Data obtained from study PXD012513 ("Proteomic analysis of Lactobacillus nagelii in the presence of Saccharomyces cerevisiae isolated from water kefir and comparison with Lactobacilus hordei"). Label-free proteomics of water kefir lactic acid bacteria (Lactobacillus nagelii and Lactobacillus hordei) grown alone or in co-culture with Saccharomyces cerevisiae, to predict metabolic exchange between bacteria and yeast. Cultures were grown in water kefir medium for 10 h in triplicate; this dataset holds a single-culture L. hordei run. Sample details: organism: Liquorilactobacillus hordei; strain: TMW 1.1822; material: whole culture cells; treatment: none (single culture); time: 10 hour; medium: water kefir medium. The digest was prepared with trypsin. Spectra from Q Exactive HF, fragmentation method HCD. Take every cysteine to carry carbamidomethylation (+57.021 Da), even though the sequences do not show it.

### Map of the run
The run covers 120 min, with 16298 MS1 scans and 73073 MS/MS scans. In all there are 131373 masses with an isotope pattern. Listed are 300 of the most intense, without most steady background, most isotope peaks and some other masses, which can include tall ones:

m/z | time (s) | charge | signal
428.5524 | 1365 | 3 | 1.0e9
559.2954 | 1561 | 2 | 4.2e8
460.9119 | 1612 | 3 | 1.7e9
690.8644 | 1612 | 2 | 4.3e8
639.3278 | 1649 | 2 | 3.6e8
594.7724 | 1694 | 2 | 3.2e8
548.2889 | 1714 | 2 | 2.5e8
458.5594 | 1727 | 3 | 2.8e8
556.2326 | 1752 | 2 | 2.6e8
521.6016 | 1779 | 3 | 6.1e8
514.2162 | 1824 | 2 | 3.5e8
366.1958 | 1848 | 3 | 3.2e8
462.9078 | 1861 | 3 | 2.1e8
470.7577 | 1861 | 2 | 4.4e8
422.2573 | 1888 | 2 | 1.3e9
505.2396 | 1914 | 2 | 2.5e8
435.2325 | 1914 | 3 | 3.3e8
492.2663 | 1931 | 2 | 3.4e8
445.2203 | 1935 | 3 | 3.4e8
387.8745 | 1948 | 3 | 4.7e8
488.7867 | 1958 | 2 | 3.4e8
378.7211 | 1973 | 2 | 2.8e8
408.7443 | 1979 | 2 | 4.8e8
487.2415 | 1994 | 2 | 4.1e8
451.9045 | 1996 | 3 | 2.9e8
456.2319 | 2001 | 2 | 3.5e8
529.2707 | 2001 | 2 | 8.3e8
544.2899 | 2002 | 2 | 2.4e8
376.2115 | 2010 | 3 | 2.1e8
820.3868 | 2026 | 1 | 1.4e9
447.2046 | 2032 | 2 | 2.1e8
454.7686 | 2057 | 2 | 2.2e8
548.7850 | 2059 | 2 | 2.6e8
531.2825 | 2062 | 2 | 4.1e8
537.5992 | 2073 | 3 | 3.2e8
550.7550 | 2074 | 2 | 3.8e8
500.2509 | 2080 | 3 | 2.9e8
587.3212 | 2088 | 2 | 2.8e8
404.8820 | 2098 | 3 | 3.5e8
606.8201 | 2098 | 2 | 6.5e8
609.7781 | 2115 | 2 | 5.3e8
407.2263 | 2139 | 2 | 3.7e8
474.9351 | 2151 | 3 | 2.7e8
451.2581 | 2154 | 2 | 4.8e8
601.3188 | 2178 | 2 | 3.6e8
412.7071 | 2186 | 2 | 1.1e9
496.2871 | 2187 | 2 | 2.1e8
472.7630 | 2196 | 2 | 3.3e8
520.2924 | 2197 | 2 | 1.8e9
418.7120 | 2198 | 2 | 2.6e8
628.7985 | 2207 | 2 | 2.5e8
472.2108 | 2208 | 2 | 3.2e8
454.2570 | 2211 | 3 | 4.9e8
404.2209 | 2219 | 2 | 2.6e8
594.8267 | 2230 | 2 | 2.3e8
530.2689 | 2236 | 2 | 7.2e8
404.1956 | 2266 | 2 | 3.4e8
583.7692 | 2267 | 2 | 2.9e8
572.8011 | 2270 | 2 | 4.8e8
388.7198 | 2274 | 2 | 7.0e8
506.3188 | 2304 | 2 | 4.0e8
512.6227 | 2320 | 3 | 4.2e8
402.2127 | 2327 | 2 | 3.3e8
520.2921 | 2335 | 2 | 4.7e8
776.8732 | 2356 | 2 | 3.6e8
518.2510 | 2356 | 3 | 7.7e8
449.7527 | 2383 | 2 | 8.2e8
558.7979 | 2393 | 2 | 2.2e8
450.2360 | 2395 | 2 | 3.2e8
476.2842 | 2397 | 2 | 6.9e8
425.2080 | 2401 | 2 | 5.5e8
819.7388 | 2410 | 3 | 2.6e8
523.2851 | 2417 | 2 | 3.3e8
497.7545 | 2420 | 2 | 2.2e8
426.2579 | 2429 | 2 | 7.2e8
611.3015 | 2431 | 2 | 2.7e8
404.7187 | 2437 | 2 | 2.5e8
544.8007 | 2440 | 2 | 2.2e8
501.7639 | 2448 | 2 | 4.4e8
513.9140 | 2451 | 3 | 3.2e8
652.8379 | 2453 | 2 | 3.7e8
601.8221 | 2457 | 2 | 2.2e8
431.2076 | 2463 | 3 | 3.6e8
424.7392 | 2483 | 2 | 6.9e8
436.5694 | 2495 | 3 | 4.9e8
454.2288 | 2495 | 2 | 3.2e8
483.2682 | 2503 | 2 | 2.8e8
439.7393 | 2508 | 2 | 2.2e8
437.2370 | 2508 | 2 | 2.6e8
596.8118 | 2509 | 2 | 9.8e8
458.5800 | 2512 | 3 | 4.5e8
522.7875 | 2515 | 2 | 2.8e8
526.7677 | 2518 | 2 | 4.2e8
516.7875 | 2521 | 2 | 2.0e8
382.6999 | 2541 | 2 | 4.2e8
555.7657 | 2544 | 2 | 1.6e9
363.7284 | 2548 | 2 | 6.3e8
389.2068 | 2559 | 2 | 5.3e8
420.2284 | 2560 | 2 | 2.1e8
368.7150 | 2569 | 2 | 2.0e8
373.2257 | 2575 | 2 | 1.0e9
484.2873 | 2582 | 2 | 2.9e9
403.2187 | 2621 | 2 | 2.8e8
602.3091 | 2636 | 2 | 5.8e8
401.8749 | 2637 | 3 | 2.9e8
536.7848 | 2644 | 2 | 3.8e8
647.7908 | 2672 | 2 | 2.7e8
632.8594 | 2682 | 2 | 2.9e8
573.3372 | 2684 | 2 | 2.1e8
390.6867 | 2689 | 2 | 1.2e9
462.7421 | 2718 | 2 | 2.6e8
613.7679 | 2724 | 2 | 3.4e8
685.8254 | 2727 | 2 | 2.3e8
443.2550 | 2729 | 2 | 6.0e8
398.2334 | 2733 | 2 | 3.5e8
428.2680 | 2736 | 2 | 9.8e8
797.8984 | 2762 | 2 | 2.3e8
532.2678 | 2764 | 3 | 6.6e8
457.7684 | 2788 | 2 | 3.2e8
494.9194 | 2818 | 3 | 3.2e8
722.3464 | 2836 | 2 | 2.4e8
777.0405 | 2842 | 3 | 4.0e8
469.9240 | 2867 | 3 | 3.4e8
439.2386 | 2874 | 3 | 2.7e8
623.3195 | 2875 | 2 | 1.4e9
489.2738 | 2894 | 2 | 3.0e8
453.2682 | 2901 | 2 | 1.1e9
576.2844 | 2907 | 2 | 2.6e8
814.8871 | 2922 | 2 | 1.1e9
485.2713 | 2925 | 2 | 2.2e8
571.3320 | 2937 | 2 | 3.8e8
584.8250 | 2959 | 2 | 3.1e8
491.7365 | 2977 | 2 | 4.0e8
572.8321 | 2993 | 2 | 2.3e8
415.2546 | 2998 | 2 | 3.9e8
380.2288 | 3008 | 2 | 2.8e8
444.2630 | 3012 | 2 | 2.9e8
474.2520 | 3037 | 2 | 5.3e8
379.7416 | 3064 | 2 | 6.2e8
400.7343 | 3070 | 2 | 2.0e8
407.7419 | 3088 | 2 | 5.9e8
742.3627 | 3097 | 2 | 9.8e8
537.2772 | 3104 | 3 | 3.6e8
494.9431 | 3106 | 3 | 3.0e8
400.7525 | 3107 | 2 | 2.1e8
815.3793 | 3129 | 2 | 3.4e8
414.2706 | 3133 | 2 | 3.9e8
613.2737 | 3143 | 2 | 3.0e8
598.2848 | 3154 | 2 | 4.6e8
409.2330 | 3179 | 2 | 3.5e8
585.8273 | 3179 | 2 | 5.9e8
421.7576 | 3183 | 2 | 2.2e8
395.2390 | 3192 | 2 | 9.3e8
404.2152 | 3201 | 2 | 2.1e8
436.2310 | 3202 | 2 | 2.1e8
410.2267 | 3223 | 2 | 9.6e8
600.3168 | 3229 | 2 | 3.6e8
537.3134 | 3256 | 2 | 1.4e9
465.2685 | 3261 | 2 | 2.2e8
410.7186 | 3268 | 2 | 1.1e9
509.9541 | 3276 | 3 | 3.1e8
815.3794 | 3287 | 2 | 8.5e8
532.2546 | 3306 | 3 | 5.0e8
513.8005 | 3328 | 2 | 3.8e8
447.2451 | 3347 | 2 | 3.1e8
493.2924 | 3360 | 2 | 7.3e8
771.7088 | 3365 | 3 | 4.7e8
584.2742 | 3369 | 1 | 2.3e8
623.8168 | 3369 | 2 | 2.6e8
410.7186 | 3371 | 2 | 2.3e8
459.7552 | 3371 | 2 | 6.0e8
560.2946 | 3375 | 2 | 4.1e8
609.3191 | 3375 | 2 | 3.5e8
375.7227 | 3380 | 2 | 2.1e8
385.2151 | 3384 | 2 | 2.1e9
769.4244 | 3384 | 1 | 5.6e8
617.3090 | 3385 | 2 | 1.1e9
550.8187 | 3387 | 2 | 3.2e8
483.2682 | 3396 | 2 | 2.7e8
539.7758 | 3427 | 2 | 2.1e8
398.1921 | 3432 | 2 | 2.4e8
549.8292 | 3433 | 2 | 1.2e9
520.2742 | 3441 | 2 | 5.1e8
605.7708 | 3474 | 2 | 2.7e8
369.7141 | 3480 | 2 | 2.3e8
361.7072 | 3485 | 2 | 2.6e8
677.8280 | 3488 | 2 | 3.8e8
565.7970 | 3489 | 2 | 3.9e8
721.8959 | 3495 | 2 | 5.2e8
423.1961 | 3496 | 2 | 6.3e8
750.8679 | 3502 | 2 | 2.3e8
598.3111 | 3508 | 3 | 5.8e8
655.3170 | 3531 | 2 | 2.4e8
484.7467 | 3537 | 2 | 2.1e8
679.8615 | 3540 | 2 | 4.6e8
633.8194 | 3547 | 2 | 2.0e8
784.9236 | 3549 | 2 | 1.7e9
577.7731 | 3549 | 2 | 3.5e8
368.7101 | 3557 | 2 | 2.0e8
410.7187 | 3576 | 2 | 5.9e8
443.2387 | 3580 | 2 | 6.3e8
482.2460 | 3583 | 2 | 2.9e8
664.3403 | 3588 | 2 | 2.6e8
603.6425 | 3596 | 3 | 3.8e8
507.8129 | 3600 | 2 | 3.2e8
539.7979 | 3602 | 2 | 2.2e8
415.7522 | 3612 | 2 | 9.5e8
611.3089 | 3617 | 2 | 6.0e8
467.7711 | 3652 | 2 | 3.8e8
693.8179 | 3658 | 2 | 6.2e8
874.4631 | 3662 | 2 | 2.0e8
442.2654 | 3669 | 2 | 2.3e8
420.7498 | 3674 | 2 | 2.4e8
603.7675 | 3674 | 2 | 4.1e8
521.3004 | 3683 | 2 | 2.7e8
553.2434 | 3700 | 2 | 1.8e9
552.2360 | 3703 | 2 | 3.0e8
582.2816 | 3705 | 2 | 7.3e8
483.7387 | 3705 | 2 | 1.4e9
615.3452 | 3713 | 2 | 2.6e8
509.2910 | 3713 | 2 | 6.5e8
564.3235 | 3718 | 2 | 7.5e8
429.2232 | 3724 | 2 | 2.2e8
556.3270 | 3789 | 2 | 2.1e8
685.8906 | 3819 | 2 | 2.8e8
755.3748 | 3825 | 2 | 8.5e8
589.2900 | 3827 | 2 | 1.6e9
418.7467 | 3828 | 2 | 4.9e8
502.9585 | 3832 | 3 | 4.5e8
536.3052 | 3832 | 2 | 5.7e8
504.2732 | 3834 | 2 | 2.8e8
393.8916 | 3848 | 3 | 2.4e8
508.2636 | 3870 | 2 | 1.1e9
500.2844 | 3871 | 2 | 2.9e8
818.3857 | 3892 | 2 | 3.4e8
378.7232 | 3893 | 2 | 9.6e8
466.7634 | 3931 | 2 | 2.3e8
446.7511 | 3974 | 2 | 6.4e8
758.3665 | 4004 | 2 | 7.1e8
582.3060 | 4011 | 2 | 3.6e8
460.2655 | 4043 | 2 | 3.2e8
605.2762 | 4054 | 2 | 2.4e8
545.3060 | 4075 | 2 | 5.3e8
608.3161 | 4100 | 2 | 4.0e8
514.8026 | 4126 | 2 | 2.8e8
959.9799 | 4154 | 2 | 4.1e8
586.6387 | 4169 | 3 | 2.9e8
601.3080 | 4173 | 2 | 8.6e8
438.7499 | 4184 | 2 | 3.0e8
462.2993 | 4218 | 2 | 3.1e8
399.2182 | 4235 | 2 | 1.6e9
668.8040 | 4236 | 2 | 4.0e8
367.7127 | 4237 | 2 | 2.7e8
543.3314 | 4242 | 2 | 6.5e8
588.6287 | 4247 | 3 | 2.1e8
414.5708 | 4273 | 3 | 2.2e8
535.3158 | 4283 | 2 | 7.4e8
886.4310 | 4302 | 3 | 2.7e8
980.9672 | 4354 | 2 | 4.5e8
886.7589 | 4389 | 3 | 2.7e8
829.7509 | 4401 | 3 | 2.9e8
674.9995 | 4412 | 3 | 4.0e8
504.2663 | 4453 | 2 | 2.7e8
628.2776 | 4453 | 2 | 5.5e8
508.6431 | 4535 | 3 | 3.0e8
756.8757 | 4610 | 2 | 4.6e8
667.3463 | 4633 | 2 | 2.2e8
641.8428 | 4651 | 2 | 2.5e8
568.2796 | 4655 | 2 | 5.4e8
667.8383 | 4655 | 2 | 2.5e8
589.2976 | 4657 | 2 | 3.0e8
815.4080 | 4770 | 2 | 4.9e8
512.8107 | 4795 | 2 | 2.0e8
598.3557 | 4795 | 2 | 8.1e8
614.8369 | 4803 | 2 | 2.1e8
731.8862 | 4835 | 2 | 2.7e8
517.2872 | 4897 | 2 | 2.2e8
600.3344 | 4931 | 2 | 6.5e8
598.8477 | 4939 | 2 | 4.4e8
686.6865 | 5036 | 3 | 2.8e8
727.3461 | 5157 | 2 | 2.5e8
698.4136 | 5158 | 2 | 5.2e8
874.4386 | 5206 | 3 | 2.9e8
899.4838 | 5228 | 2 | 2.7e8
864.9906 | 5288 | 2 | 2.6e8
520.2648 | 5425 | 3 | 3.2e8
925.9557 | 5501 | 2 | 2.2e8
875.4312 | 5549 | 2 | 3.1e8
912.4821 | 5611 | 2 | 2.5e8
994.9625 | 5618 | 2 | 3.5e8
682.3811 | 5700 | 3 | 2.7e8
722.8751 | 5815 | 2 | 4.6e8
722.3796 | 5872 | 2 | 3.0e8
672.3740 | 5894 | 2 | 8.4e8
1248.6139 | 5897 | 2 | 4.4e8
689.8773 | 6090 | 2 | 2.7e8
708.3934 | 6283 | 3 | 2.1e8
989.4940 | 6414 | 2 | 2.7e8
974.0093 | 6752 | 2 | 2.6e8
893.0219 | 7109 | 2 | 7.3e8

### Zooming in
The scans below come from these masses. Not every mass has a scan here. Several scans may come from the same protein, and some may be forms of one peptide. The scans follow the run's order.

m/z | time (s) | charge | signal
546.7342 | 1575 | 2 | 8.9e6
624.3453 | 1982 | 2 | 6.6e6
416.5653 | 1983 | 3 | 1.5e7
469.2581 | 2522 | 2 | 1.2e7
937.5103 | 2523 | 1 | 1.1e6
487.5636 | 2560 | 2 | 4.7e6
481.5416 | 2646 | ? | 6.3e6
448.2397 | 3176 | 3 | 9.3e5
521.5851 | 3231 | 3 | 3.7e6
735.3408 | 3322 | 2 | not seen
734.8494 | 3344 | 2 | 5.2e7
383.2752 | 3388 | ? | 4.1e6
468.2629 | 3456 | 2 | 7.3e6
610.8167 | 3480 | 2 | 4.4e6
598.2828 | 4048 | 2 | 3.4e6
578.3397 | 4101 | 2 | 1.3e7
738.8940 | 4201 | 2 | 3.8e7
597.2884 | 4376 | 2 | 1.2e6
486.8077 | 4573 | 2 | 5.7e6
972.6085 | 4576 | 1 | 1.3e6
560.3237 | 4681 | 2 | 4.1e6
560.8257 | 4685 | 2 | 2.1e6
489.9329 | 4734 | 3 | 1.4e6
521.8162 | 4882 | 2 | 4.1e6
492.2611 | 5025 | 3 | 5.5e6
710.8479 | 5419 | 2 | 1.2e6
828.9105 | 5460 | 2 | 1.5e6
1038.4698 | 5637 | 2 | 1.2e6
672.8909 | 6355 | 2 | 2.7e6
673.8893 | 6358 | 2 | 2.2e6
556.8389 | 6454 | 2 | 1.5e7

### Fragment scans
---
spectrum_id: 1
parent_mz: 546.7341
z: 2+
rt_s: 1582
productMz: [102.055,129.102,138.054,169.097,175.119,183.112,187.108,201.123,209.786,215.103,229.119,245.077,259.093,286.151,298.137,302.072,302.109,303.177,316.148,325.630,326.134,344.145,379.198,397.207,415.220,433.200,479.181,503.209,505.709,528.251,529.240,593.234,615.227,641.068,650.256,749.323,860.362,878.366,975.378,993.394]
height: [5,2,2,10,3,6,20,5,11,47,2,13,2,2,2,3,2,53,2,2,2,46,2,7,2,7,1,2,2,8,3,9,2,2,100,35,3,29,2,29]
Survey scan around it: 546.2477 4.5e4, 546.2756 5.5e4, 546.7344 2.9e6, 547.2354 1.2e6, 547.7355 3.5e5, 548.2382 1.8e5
Match: VDEVGCREE (very high)
Fragment matches: 102.06 -> Imm-E; 187.11 -> a2; 201.12 -> int EV-CO; 215.10 -> b2; 229.12 -> int EV; 245.08 -> int DE; 259.09 -> y2-H2O; 286.15 -> int RE; 316.15 -> a3; 325.63 -> y5++; 326.13 -> b3-H2O; 344.15 -> b3; 433.20 -> y3; 593.23 -> y4; 650.26 -> y5; 749.32 -> y6; 860.36 -> y7-H2O; 878.37 -> y7; 975.38 -> y8-H2O; 993.39 -> y8

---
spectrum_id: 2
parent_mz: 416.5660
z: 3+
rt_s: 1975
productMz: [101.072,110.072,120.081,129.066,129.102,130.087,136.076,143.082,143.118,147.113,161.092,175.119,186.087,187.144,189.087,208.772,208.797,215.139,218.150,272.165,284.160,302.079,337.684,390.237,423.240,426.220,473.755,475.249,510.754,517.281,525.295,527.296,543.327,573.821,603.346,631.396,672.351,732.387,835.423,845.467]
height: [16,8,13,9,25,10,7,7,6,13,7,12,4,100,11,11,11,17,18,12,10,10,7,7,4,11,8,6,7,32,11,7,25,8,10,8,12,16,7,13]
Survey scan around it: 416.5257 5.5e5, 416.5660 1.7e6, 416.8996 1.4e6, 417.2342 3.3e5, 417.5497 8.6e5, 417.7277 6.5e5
Match: TLSTLEKQEAK (very high)
Fragment matches: 101.07 -> Imm-Q; 129.10 -> y1-H2O; 130.09 -> y1-NH3; 147.11 -> y1; 161.09 -> int ST-CO; 187.14 -> a2; 189.09 -> int ST; 215.14 -> b2; 218.15 -> y2; 284.16 -> b3-H2O; 423.24 -> y7++; 475.25 -> y4; 517.28 -> y9++; 573.82 -> y10++; 603.35 -> y5; 732.39 -> y6; 845.47 -> y7

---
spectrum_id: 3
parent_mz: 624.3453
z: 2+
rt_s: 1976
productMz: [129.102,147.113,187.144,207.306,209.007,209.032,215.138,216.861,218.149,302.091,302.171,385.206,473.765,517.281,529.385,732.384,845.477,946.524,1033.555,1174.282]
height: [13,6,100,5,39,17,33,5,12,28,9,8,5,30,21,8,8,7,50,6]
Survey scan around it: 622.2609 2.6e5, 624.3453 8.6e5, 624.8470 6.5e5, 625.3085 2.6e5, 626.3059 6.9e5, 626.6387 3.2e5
Same neutral mass as scan 2, at another charge and at about the same time. Recurring here: that scan's b2, y1, y2, y6, y7 and y9++.
Match: TLSTLEKQEAK (very high)
Fragment matches: 129.10 -> y1-H2O; 147.11 -> y1; 187.14 -> a2; 215.14 -> b2; 218.15 -> y2; 302.17 -> b3; 385.21 -> b4-H2O; 473.77 -> y8++; 517.28 -> y9++; 732.38 -> y6; 845.48 -> y7; 946.52 -> y8; 1033.56 -> y9

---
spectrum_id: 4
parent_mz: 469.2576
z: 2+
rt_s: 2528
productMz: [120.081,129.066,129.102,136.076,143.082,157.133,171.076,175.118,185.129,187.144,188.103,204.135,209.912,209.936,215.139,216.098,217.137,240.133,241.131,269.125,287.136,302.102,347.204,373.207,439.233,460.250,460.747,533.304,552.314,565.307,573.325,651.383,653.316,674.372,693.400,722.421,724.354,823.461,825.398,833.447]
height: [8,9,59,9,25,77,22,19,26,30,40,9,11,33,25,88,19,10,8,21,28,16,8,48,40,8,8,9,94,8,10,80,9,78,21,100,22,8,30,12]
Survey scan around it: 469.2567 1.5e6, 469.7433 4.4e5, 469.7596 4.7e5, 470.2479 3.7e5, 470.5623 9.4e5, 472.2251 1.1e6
Match: NTAVITYR (very high)
Fragment matches: 136.08 -> Imm-Y; 175.12 -> y1; 187.14 -> int IT-CO; 188.10 -> a2; 215.14 -> int IT; 216.10 -> b2; 269.13 -> b3-H2O; 287.14 -> b3; 439.23 -> y3; 460.25 -> precursor-H2O++; 460.75 -> precursor-NH3++; 552.31 -> y4; 651.38 -> y5; 722.42 -> y6; 823.46 -> y7

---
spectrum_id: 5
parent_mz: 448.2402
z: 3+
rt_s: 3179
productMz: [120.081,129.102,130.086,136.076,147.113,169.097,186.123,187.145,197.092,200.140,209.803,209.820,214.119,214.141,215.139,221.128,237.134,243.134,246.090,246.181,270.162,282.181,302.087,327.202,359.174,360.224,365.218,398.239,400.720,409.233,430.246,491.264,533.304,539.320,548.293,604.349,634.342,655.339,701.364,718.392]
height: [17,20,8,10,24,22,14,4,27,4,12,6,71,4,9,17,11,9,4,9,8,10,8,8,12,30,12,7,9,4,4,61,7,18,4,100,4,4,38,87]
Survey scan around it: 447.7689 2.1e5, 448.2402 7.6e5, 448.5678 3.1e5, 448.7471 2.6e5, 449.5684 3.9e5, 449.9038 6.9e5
Match: not identified

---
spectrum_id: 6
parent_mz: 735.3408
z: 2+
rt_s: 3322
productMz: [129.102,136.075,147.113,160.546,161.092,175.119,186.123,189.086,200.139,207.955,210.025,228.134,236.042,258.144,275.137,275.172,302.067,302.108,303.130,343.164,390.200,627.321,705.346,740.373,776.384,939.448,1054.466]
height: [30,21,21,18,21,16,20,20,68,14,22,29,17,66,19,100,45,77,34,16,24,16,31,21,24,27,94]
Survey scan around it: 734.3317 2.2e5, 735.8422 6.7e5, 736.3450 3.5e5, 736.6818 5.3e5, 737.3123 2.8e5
Match: TSNLDYADLSN[Deamidated]QK (very high)
Fragment matches: 129.10 -> y1-H2O; 136.08 -> Imm-Y; 147.11 -> y1; 161.09 -> a2; 189.09 -> b2; 200.14 -> int NL-CO; 228.13 -> int NL; 258.14 -> y2-NH3; 275.14 -> a3; 275.17 -> y2; 303.13 -> b3; 343.16 -> int NLD; 390.20 -> y3; 705.35 -> y6; 776.38 -> y7; 939.45 -> y8; 1054.47 -> y9

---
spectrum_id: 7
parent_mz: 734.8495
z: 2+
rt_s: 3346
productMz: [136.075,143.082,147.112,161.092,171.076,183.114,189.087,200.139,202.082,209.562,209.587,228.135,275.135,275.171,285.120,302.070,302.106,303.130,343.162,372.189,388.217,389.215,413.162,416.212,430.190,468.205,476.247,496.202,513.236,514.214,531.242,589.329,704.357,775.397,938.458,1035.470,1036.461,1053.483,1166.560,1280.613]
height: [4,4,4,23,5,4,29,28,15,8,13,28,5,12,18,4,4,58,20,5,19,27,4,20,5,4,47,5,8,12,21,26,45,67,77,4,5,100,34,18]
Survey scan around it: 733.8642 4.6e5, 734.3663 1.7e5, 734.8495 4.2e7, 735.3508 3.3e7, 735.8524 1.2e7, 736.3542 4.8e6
Relative to scan 6, this peptide measures about 0.98 Da lighter. Recurring here: that scan's b2, b3, y1 and y2. Shifted by that mass: scan 6's y3 to 389.22, y6 to 704.36, y7 to 775.40, y8 to 938.46, y9 to 1053.48.
Match: TSNLDYADLSNQK (very high)
Fragment matches: 136.08 -> Imm-Y; 147.11 -> y1; 161.09 -> a2; 171.08 -> b2-H2O; 189.09 -> b2; 200.14 -> int NL-CO; 202.08 -> int SN; 228.14 -> int NL; 275.14 -> a3; 275.17 -> y2; 285.12 -> b3-H2O; 303.13 -> b3; 343.16 -> int NLD; 372.19 -> y3-NH3; 388.22 -> a4; 389.22 -> y3; 416.21 -> b4; 430.19 -> int SNLD; 476.25 -> y4; 514.21 -> b5-NH3; 531.24 -> b5; 589.33 -> y5; 704.36 -> y6; 775.40 -> y7; 938.46 -> y8; 1035.47 -> y9-H2O; 1036.46 -> y9-NH3; 1053.48 -> y9; 1166.56 -> y10; 1280.61 -> y11

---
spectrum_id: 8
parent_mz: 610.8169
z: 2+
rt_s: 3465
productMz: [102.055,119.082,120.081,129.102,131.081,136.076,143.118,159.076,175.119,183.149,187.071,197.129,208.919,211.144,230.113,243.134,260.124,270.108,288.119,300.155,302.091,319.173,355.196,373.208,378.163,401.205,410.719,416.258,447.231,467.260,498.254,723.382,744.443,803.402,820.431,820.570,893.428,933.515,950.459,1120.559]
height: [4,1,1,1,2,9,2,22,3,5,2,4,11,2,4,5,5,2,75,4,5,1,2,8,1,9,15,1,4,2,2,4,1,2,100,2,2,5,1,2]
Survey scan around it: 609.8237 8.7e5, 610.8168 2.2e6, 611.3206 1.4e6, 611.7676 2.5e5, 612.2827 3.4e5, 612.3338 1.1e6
Match: TGEIPLYQSGR (very high)
Fragment matches: 102.06 -> Imm-E; 131.08 -> a2; 136.08 -> Imm-Y; 159.08 -> b2; 175.12 -> y1; 183.15 -> int IP-CO; 187.07 -> int GE; 211.14 -> int IP; 243.13 -> int EI; 260.12 -> a3; 270.11 -> b3-H2O; 288.12 -> b3; 300.16 -> int GEI; 319.17 -> y3; 373.21 -> a4; 401.21 -> b4; 410.72 -> y7++; 447.23 -> y4; 467.26 -> y8++; 498.25 -> b5; 723.38 -> y6; 803.40 -> y7-NH3; 820.43 -> y7; 933.52 -> y8

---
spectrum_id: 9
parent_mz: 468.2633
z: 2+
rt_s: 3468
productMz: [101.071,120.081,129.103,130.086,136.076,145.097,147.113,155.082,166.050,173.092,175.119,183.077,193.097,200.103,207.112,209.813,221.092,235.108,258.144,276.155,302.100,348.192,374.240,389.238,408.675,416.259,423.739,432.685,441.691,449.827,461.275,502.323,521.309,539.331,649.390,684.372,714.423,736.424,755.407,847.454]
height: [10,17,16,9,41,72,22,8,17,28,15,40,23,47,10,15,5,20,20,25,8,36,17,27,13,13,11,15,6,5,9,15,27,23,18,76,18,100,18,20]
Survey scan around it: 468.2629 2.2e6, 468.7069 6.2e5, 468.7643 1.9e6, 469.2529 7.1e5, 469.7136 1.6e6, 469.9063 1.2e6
Match: AQSFLIEK (very high)
Fragment matches: 101.07 -> Imm-Q; 120.08 -> Imm-F; 129.10 -> y1-H2O; 130.09 -> y1-NH3; 147.11 -> y1; 183.08 -> b2-NH3; 200.10 -> b2; 258.14 -> y2-H2O; 276.16 -> y2; 348.19 -> int SFL; 374.24 -> int FLI; 389.24 -> y3; 423.74 -> y7-H2O++; 461.28 -> int SFLI; 502.32 -> y4; 649.39 -> y5; 736.42 -> y6; 847.45 -> y7-NH3

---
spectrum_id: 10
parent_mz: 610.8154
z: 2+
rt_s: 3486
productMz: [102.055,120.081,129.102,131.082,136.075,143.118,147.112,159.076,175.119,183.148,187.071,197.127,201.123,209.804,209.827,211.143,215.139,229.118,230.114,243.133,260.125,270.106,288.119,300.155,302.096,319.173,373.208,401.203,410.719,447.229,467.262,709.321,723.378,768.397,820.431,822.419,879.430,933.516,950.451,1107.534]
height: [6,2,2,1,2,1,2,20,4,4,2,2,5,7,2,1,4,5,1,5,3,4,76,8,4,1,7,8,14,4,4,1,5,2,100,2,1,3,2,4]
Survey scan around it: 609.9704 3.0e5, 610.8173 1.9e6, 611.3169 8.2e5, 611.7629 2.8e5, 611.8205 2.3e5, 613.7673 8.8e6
The same precursor as scan 8 and at about the same time. Recurring here: scan 8's y1, y3, y4, y6, y7, y7++, y8 and y8++.
Match: TGEIPLYQSGR (very high)
Fragment matches: 102.06 -> Imm-E; 131.08 -> a2; 136.08 -> Imm-Y; 159.08 -> b2; 175.12 -> y1; 183.15 -> int IP-CO; 187.07 -> int GE; 211.14 -> int IP; 215.14 -> int EI-CO; 243.13 -> int EI; 260.13 -> a3; 270.11 -> b3-H2O; 288.12 -> b3; 300.16 -> int GEI; 319.17 -> y3; 373.21 -> a4; 401.20 -> b4; 410.72 -> y7++; 447.23 -> y4; 467.26 -> y8++; 723.38 -> y6; 820.43 -> y7; 933.52 -> y8

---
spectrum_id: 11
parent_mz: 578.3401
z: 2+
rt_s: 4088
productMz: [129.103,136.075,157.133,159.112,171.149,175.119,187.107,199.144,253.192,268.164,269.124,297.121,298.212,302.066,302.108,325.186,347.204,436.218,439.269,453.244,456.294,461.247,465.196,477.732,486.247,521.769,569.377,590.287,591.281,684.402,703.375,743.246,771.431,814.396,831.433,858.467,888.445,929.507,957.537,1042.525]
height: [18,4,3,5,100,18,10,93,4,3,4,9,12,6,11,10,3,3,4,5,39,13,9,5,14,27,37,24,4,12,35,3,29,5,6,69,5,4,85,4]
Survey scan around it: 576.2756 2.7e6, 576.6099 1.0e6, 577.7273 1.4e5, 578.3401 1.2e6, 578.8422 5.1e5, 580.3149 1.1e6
Match: VVVSSDIPLAR (very high)
Fragment matches: 159.11 -> int VS-CO; 171.15 -> a2; 175.12 -> y1; 187.11 -> int VS; 199.14 -> b2; 298.21 -> b3; 439.27 -> y4-NH3; 456.29 -> y4; 569.38 -> y5; 684.40 -> y6; 771.43 -> y7; 858.47 -> y8; 957.54 -> y9

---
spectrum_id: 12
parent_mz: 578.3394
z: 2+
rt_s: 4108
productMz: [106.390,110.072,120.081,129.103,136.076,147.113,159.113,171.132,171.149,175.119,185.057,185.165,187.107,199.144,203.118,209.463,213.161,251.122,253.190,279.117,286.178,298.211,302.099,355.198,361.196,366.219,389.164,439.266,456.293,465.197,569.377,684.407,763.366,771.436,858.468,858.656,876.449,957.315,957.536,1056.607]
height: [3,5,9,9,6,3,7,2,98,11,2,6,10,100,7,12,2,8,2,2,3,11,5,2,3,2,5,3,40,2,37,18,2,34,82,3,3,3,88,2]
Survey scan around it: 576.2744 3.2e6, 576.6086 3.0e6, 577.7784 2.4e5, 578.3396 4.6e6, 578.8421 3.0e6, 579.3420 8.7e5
Same precursor as scan 11 and at about the same time. The peaks in common include that scan's b3, y1, y4, y5, y6, y7, y8 and y9.
Match: VVVSSDIPLAR (very high)
Fragment matches: 159.11 -> int VS-CO; 171.15 -> a2; 175.12 -> y1; 187.11 -> int VS; 199.14 -> b2; 286.18 -> int VVS; 298.21 -> b3; 389.16 -> int VSSD; 439.27 -> y4-NH3; 456.29 -> y4; 569.38 -> y5; 684.41 -> y6; 771.44 -> y7; 858.47 -> y8; 957.54 -> y9; 1056.61 -> y10

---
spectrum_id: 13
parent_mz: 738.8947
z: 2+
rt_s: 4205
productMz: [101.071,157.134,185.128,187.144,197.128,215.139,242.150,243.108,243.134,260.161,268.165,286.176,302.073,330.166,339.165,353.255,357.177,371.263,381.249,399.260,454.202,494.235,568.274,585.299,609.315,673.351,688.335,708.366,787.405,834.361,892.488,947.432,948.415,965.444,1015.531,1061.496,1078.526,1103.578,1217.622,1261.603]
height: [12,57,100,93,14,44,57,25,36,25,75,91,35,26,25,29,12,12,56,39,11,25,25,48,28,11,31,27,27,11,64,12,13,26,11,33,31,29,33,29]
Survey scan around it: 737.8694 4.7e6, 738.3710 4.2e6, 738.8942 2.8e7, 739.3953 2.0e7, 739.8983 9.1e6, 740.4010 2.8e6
Match: IATILNHEPNNQL (very high)
Fragment matches: 101.07 -> Imm-Q; 157.13 -> a2; 185.13 -> b2; 187.14 -> int TI-CO; 197.13 -> int TI-H2O; 215.14 -> int TI; 242.15 -> y2-H2O; 243.11 -> int NQ; 243.13 -> y2-NH3; 260.16 -> y2; 268.17 -> b3-H2O; 286.18 -> b3; 357.18 -> y3-NH3; 371.26 -> a4; 381.25 -> b4-H2O; 399.26 -> b4; 454.20 -> int PNNQ; 494.24 -> int LNHE; 568.27 -> y5-NH3; 585.30 -> y5; 609.32 -> b11++; 673.35 -> b12++; 892.49 -> b8; 947.43 -> y8-H2O; 948.42 -> y8-NH3; 965.44 -> y8; 1061.50 -> y9-NH3; 1078.53 -> y9; 1103.58 -> b10; 1217.62 -> b11

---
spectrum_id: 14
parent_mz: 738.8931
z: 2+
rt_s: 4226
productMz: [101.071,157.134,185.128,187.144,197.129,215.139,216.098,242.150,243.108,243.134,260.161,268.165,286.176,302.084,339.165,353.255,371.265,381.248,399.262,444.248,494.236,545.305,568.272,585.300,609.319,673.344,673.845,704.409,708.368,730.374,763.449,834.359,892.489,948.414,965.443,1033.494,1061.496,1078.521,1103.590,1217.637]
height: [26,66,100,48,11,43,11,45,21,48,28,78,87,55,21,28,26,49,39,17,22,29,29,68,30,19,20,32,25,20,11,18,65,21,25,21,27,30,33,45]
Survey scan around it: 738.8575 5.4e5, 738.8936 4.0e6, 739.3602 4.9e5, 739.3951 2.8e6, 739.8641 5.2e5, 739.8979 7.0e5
The same precursor as scan 13 and at about the same time. Shared peaks include that scan's b10, b11, b11++, b12++, y2, y5, y8 and y9.
Match: IATILNHEPNNQL (very high)
Fragment matches: 101.07 -> Imm-Q; 157.13 -> a2; 185.13 -> b2; 187.14 -> int TI-CO; 197.13 -> int TI-H2O; 215.14 -> int TI; 242.15 -> y2-H2O; 243.11 -> int NQ; 243.13 -> y2-NH3; 260.16 -> y2; 268.17 -> b3-H2O; 286.18 -> b3; 371.27 -> a4; 381.25 -> b4-H2O; 399.26 -> b4; 494.24 -> int LNHE; 568.27 -> y5-NH3; 585.30 -> y5; 609.32 -> b11++; 673.34 -> b12++; 673.85 -> y12-NH3++; 730.37 -> precursor-NH3++; 763.45 -> b7; 892.49 -> b8; 948.41 -> y8-NH3; 965.44 -> y8; 1061.50 -> y9-NH3; 1078.52 -> y9; 1103.59 -> b10; 1217.64 -> b11

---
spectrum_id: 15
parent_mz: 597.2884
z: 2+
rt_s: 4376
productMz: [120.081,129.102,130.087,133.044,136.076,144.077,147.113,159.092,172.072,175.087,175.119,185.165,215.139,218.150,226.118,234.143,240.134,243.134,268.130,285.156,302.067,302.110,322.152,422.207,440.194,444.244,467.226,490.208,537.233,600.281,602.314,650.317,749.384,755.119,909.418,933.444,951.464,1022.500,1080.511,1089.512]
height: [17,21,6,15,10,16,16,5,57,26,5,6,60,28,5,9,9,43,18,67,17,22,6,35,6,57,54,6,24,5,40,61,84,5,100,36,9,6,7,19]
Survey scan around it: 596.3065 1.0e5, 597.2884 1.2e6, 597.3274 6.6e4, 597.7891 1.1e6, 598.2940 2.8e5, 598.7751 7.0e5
Match: NGLCVLDGMSK (very high)
Fragment matches: 129.10 -> y1-H2O; 130.09 -> y1-NH3; 133.04 -> Imm-C(cam); 144.08 -> a2; 147.11 -> y1; 172.07 -> b2; 234.14 -> y2; 268.13 -> b3-NH3; 285.16 -> b3; 422.21 -> y4; 537.23 -> y5; 650.32 -> y6; 749.38 -> y7; 909.42 -> y8; 1022.50 -> y9

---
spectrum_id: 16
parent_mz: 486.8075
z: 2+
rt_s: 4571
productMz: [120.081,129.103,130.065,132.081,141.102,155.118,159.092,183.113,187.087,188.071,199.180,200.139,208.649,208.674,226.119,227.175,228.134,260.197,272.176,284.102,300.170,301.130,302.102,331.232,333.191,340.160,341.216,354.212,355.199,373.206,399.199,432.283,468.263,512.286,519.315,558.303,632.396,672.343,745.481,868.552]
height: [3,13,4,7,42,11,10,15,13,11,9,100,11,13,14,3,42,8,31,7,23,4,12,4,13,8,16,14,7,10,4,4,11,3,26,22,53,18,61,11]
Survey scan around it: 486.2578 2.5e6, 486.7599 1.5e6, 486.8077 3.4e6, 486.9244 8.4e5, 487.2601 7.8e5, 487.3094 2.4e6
Match: NLIISTALK (very high)
Fragment matches: 129.10 -> y1-H2O; 199.18 -> int LI-CO; 200.14 -> a2; 227.18 -> int LI; 228.13 -> b2; 260.20 -> y2; 331.23 -> y3; 341.22 -> b3; 373.21 -> int ISTA; 432.28 -> y4; 519.32 -> y5; 632.40 -> y6; 745.48 -> y7

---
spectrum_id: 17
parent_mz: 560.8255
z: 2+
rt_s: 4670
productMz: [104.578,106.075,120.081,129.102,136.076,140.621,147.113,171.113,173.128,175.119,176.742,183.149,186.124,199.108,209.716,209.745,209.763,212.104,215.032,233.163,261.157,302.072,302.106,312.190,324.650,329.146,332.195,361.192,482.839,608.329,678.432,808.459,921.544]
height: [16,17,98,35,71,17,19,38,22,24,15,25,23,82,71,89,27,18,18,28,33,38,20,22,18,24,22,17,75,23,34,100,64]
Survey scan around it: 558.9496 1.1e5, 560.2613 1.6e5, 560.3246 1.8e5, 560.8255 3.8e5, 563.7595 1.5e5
Match: TPLSLYLANK isolated at M+1 (very high)
Fragment matches: 129.10 -> y1-H2O; 136.08 -> Imm-Y; 147.11 -> y1; 171.11 -> a2; 199.11 -> b2; 261.16 -> y2; 312.19 -> b3; 332.20 -> y3; 808.46 -> y7; 921.54 -> y8

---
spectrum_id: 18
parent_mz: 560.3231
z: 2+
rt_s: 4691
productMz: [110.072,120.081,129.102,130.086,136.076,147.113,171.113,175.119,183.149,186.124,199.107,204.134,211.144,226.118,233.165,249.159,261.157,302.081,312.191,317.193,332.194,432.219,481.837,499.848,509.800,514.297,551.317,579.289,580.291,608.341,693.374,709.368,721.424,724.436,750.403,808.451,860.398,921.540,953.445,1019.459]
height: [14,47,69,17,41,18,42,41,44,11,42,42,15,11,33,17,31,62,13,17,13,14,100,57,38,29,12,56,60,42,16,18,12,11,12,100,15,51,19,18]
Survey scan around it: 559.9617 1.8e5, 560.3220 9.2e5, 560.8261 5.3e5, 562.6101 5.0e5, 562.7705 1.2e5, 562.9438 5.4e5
Match: TPLSLYLANK (very high)
Fragment matches: 129.10 -> y1-H2O; 130.09 -> y1-NH3; 136.08 -> Imm-Y; 147.11 -> y1; 171.11 -> a2; 199.11 -> b2; 261.16 -> y2; 312.19 -> b3; 332.19 -> y3; 509.80 -> y9++; 551.32 -> precursor-H2O++; 608.34 -> y5; 721.42 -> y6; 808.45 -> y7; 921.54 -> y8

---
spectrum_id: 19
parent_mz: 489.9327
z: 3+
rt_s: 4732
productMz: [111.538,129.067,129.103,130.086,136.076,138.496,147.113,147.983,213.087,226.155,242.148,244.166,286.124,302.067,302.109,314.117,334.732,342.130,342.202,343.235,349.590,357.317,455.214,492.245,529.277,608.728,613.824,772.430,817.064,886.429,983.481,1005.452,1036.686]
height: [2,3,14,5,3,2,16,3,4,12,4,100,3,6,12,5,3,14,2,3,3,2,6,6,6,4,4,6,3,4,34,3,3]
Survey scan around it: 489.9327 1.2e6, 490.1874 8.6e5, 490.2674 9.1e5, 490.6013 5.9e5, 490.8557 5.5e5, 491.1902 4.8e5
Match: AGIPDEIWKVDPK (high)
Fragment matches: 129.07 -> b2; 129.10 -> y1-H2O; 130.09 -> y1-NH3; 147.11 -> y1; 213.09 -> int PD; 226.16 -> y2-H2O; 242.15 -> b3; 244.17 -> y2; 342.13 -> int PDE; 455.21 -> int IPDE; 529.28 -> int WKVD; 613.82 -> y10++; 772.43 -> y6

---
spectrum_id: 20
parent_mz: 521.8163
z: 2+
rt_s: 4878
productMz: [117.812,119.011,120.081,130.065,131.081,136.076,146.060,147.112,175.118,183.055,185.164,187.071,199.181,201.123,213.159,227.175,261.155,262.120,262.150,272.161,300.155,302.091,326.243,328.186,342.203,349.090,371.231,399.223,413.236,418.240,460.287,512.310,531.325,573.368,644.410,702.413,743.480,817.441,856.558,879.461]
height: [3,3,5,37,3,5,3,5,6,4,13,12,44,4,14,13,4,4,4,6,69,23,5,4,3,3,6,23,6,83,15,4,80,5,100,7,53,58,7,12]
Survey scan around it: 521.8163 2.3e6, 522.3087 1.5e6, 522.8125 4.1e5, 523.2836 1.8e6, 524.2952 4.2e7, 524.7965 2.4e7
Match: ADIVLLGVSR (very high)
Fragment matches: 175.12 -> y1; 185.16 -> int IV-CO; 187.07 -> b2; 213.16 -> int IV; 262.15 -> y2; 272.16 -> a3; 300.16 -> b3; 326.24 -> int IVL; 328.19 -> int DIV; 371.23 -> a4; 399.22 -> b4; 418.24 -> y4; 512.31 -> b5; 531.33 -> y5; 644.41 -> y6; 743.48 -> y7; 856.56 -> y8
Apparently also in the isolation window: LIDELTALR, 2+, precursor 522.31. Ions: 227.18 -> b2; 342.20 -> b3; 460.29 -> y4; 573.37 -> y5; 702.41 -> y6; 817.44 -> y7

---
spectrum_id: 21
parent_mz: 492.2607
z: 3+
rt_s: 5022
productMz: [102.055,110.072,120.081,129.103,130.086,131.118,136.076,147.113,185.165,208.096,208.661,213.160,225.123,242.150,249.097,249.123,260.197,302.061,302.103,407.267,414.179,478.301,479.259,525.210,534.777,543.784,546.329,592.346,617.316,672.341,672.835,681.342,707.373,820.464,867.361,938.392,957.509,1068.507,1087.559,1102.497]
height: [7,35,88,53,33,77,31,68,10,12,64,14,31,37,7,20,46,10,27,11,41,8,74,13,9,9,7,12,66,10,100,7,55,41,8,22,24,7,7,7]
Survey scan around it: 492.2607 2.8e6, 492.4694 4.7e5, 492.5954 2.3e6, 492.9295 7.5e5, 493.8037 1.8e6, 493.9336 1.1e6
Match: LQFEHIDNAFLK (very high)
Fragment matches: 102.06 -> Imm-E; 110.07 -> Imm-H; 120.08 -> Imm-F; 129.10 -> y1-H2O; 130.09 -> y1-NH3; 147.11 -> y1; 225.12 -> b2-NH3; 242.15 -> b2; 260.20 -> y2; 407.27 -> y3; 414.18 -> int FEH; 478.30 -> y4; 479.26 -> y8++; 534.78 -> y9-H2O++; 543.78 -> y9++; 592.35 -> y5; 617.32 -> y10++; 672.34 -> y11-H2O++; 672.84 -> y11-NH3++; 681.34 -> y11++; 707.37 -> y6; 820.46 -> y7; 957.51 -> y8; 1068.51 -> b9

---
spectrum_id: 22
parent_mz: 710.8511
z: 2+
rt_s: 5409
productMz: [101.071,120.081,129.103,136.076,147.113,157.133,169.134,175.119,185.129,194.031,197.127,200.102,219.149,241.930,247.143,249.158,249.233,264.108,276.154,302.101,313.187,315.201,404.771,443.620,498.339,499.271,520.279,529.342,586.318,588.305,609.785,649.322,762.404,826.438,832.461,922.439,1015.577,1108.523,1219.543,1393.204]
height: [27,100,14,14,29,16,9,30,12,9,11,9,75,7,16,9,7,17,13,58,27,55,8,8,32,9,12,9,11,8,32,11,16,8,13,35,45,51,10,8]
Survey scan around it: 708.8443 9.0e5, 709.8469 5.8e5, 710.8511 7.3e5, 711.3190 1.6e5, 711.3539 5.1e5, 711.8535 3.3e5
Match: LAQWCIEMIEK (very high)
Fragment matches: 101.07 -> Imm-Q; 129.10 -> y1-H2O; 147.11 -> y1; 157.13 -> a2; 185.13 -> b2; 276.15 -> y2; 313.19 -> b3; 499.27 -> b4; 520.28 -> y4; 609.79 -> y9-H2O++; 649.32 -> y5; 762.40 -> y6; 922.44 -> y7; 1108.52 -> y8; 1219.54 -> y9-NH3

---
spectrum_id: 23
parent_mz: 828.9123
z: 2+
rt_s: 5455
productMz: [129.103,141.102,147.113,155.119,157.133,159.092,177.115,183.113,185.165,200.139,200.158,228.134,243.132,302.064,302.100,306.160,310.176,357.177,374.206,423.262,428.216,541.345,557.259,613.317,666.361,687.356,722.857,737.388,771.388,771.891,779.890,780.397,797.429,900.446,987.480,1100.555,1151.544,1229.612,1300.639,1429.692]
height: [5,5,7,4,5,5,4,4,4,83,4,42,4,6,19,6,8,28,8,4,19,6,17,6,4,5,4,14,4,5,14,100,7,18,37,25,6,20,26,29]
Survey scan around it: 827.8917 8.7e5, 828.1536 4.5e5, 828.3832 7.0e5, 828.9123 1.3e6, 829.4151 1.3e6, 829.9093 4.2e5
Match: NIEAELSYANELYK (very high)
Fragment matches: 129.10 -> y1-H2O; 147.11 -> y1; 200.14 -> a2; 228.13 -> b2; 243.13 -> int IE; 310.18 -> y2; 357.18 -> b3; 423.26 -> y3; 428.22 -> b4; 557.26 -> b5; 737.39 -> y6; 771.89 -> y13++; 900.45 -> y7; 987.48 -> y8; 1100.56 -> y9; 1229.61 -> y10; 1300.64 -> y11; 1429.69 -> y12

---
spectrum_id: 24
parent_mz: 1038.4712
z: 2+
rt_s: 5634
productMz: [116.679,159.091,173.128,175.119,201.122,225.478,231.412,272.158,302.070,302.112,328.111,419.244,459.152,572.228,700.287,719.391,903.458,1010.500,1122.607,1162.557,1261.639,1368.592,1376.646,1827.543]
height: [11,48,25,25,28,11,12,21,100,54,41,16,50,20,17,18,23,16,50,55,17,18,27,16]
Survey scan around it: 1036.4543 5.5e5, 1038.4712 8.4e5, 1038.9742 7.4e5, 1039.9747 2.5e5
Match: not identified

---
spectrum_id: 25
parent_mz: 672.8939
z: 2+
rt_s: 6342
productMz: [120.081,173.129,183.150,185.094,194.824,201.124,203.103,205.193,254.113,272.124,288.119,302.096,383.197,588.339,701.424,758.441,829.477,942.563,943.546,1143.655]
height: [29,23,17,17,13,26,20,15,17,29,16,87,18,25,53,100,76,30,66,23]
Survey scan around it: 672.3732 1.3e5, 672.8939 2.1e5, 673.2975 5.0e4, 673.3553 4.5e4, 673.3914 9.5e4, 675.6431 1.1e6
Match: TTSLLAGILEQAK (high)
Fragment matches: 185.09 -> b2-H2O; 201.12 -> y2-NH3; 203.10 -> b2; 272.12 -> b3-H2O; 588.34 -> y5; 701.42 -> y6; 758.44 -> y7; 829.48 -> y8; 942.56 -> y9

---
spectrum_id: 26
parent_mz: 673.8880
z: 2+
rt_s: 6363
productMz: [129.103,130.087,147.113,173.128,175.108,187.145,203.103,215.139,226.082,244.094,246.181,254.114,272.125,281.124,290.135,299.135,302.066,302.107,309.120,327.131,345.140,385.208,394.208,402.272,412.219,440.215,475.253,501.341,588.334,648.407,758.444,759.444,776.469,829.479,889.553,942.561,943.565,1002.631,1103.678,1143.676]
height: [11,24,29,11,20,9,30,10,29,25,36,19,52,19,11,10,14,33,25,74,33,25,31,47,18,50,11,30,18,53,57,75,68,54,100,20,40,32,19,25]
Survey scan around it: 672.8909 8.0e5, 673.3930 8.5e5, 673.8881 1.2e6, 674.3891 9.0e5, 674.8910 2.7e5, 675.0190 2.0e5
Match: TTSLLAGILEQAK isolated at M+2 (high)
Fragment matches: 129.10 -> y1-H2O; 130.09 -> y1-NH3; 147.11 -> y1; 175.11 -> a2; 203.10 -> b2; 272.13 -> b3-H2O; 290.14 -> b3; 385.21 -> b4-H2O; 475.25 -> y4; 588.33 -> y5; 758.44 -> y7; 759.44 -> y7 isotope; 829.48 -> y8; 942.56 -> y9; 943.57 -> y9 isotope

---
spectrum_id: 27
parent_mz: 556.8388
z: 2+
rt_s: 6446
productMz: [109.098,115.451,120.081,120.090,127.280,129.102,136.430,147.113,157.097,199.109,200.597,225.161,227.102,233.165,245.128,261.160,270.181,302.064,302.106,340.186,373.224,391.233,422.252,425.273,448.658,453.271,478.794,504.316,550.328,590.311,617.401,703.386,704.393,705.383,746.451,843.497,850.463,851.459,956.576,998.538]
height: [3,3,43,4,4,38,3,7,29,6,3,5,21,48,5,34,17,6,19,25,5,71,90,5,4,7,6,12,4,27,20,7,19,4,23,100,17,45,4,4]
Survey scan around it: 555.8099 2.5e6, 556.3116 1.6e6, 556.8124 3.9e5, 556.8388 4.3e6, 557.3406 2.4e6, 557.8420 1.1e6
Match: GVLPELLPFK (very high)
Fragment matches: 120.08 -> Imm-F; 129.10 -> a2; 147.11 -> y1; 157.10 -> b2; 199.11 -> int PE-CO; 227.10 -> int PE; 245.13 -> int PF; 270.18 -> b3; 340.19 -> int LPE; 373.22 -> y3-H2O; 391.23 -> y3; 422.25 -> y7++; 453.27 -> int LPEL; 478.79 -> y8++; 504.32 -> y4; 617.40 -> y5; 746.45 -> y6; 843.50 -> y7; 956.58 -> y8

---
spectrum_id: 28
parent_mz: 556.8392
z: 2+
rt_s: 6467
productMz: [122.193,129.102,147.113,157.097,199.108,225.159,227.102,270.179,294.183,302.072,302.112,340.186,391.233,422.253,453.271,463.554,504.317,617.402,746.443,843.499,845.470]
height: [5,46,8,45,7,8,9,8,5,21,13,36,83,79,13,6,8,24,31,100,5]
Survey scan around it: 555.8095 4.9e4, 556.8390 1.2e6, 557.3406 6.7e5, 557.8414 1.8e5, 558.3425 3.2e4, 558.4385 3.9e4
Same precursor as scan 27 and at about the same time. Shared peaks include scan 27's b3, y1, y3, y4, y5, y6, y7 and y7++.
Match: GVLPELLPFK (very high)
Fragment matches: 129.10 -> a2; 147.11 -> y1; 157.10 -> b2; 199.11 -> int PE-CO; 227.10 -> int PE; 270.18 -> b3; 294.18 -> y2; 340.19 -> int LPE; 391.23 -> y3; 422.25 -> y7++; 453.27 -> int LPEL; 504.32 -> y4; 617.40 -> y5; 746.44 -> y6; 843.50 -> y7

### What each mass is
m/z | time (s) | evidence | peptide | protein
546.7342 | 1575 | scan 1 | VDEVGCREE | thrB
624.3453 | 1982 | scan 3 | TLSTLEKQEAK | Uncharacterized protein (A0A3Q8CYJ7)
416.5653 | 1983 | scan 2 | TLSTLEKQEAK | Uncharacterized protein (A0A3Q8CYJ7)
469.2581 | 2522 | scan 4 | NTAVITYR | mrnC
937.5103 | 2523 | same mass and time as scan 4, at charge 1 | NTAVITYR | mrnC
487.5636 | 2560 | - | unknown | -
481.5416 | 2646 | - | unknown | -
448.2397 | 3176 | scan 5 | unknown | -
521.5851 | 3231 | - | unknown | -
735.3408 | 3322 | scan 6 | TSNLDYADLSN[Deamidated]QK | Uncharacterized protein (A0A3Q8CYJ7)
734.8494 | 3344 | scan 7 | TSNLDYADLSNQK | Uncharacterized protein (A0A3Q8CYJ7)
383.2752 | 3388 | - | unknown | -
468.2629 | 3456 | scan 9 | AQSFLIEK | mrnC
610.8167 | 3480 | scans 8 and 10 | TGEIPLYQSGR | Putative pyruvate, phosphate dikinase regulatory protein (A0A3Q8CDD3)
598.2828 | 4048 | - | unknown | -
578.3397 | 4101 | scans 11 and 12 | VVVSSDIPLAR | thrB
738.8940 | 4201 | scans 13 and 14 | IATILNHEPNNQL | Uncharacterized protein (A0A3Q8CYJ7)
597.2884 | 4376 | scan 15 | NGLCVLDGMSK | Putative pyruvate, phosphate dikinase regulatory protein (A0A3Q8CDD3)
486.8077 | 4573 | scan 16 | NLIISTALK | thrB
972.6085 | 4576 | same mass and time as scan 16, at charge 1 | NLIISTALK | thrB
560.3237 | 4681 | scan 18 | TPLSLYLANK | Putative pyruvate, phosphate dikinase regulatory protein (A0A3Q8CDD3)
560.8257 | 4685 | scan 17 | TPLSLYLANK isolated at M+1 | Putative pyruvate, phosphate dikinase regulatory protein (A0A3Q8CDD3)
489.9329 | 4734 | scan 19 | AGIPDEIWKVDPK | Putative pyruvate, phosphate dikinase regulatory protein (A0A3Q8CDD3)
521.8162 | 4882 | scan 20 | ADIVLLGVSR | Putative pyruvate, phosphate dikinase regulatory protein (A0A3Q8CDD3)
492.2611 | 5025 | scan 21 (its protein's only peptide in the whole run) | LQFEHIDNAFLK | GNAT family N-acetyltransferase (A0A3Q8CLV1) (rests on one peptide)
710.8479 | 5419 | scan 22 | LAQWCIEMIEK | mrnC
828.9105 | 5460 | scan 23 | NIEAELSYANELYK | Putative pyruvate, phosphate dikinase regulatory protein (A0A3Q8CDD3)
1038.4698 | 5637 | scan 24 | unknown | -
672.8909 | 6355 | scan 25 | TTSLLAGILEQAK | Putative pyruvate, phosphate dikinase regulatory protein (A0A3Q8CDD3)
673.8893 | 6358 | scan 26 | TTSLLAGILEQAK isolated at M+2 | Putative pyruvate, phosphate dikinase regulatory protein (A0A3Q8CDD3)
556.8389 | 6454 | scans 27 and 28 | GVLPELLPFK | thrB

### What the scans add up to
- Scans 1, 11, 12, 16, 27 and 28: 4 peptides of Homoserine kinase (thrB, A0A3Q8C8A8, Liquorilactobacillus hordei). These scans cover residues 55-63, 73-83, 172-181 and 280-288 of its 288 residues.
- Scans 2, 3, 6, 7, 13 and 14: 3 peptides of Uncharacterized protein (BSQ49_12520, A0A3Q8CYJ7, Liquorilactobacillus hordei). These scans cover residues 2-12, 38-50 and 58-70 of its 70 residues.
- Scans 4, 9 and 22: 3 peptides of Mini-ribonuclease 3 (mrnC, A0A3S6QSG9, Liquorilactobacillus hordei). These scans cover residues 54-61, 90-97 and 121-131 of its 134 residues.
- Scans 8, 10, 15, 17, 18, 19, 20, 23, 25 and 26: 7 peptides of Putative pyruvate, phosphate dikinase regulatory protein (BSQ49_06555, A0A3Q8CDD3, Liquorilactobacillus hordei). These scans cover residues 46-58, 84-94, 103-113, 146-155, 159-168, 181-193 and 229-242 of its 269 residues.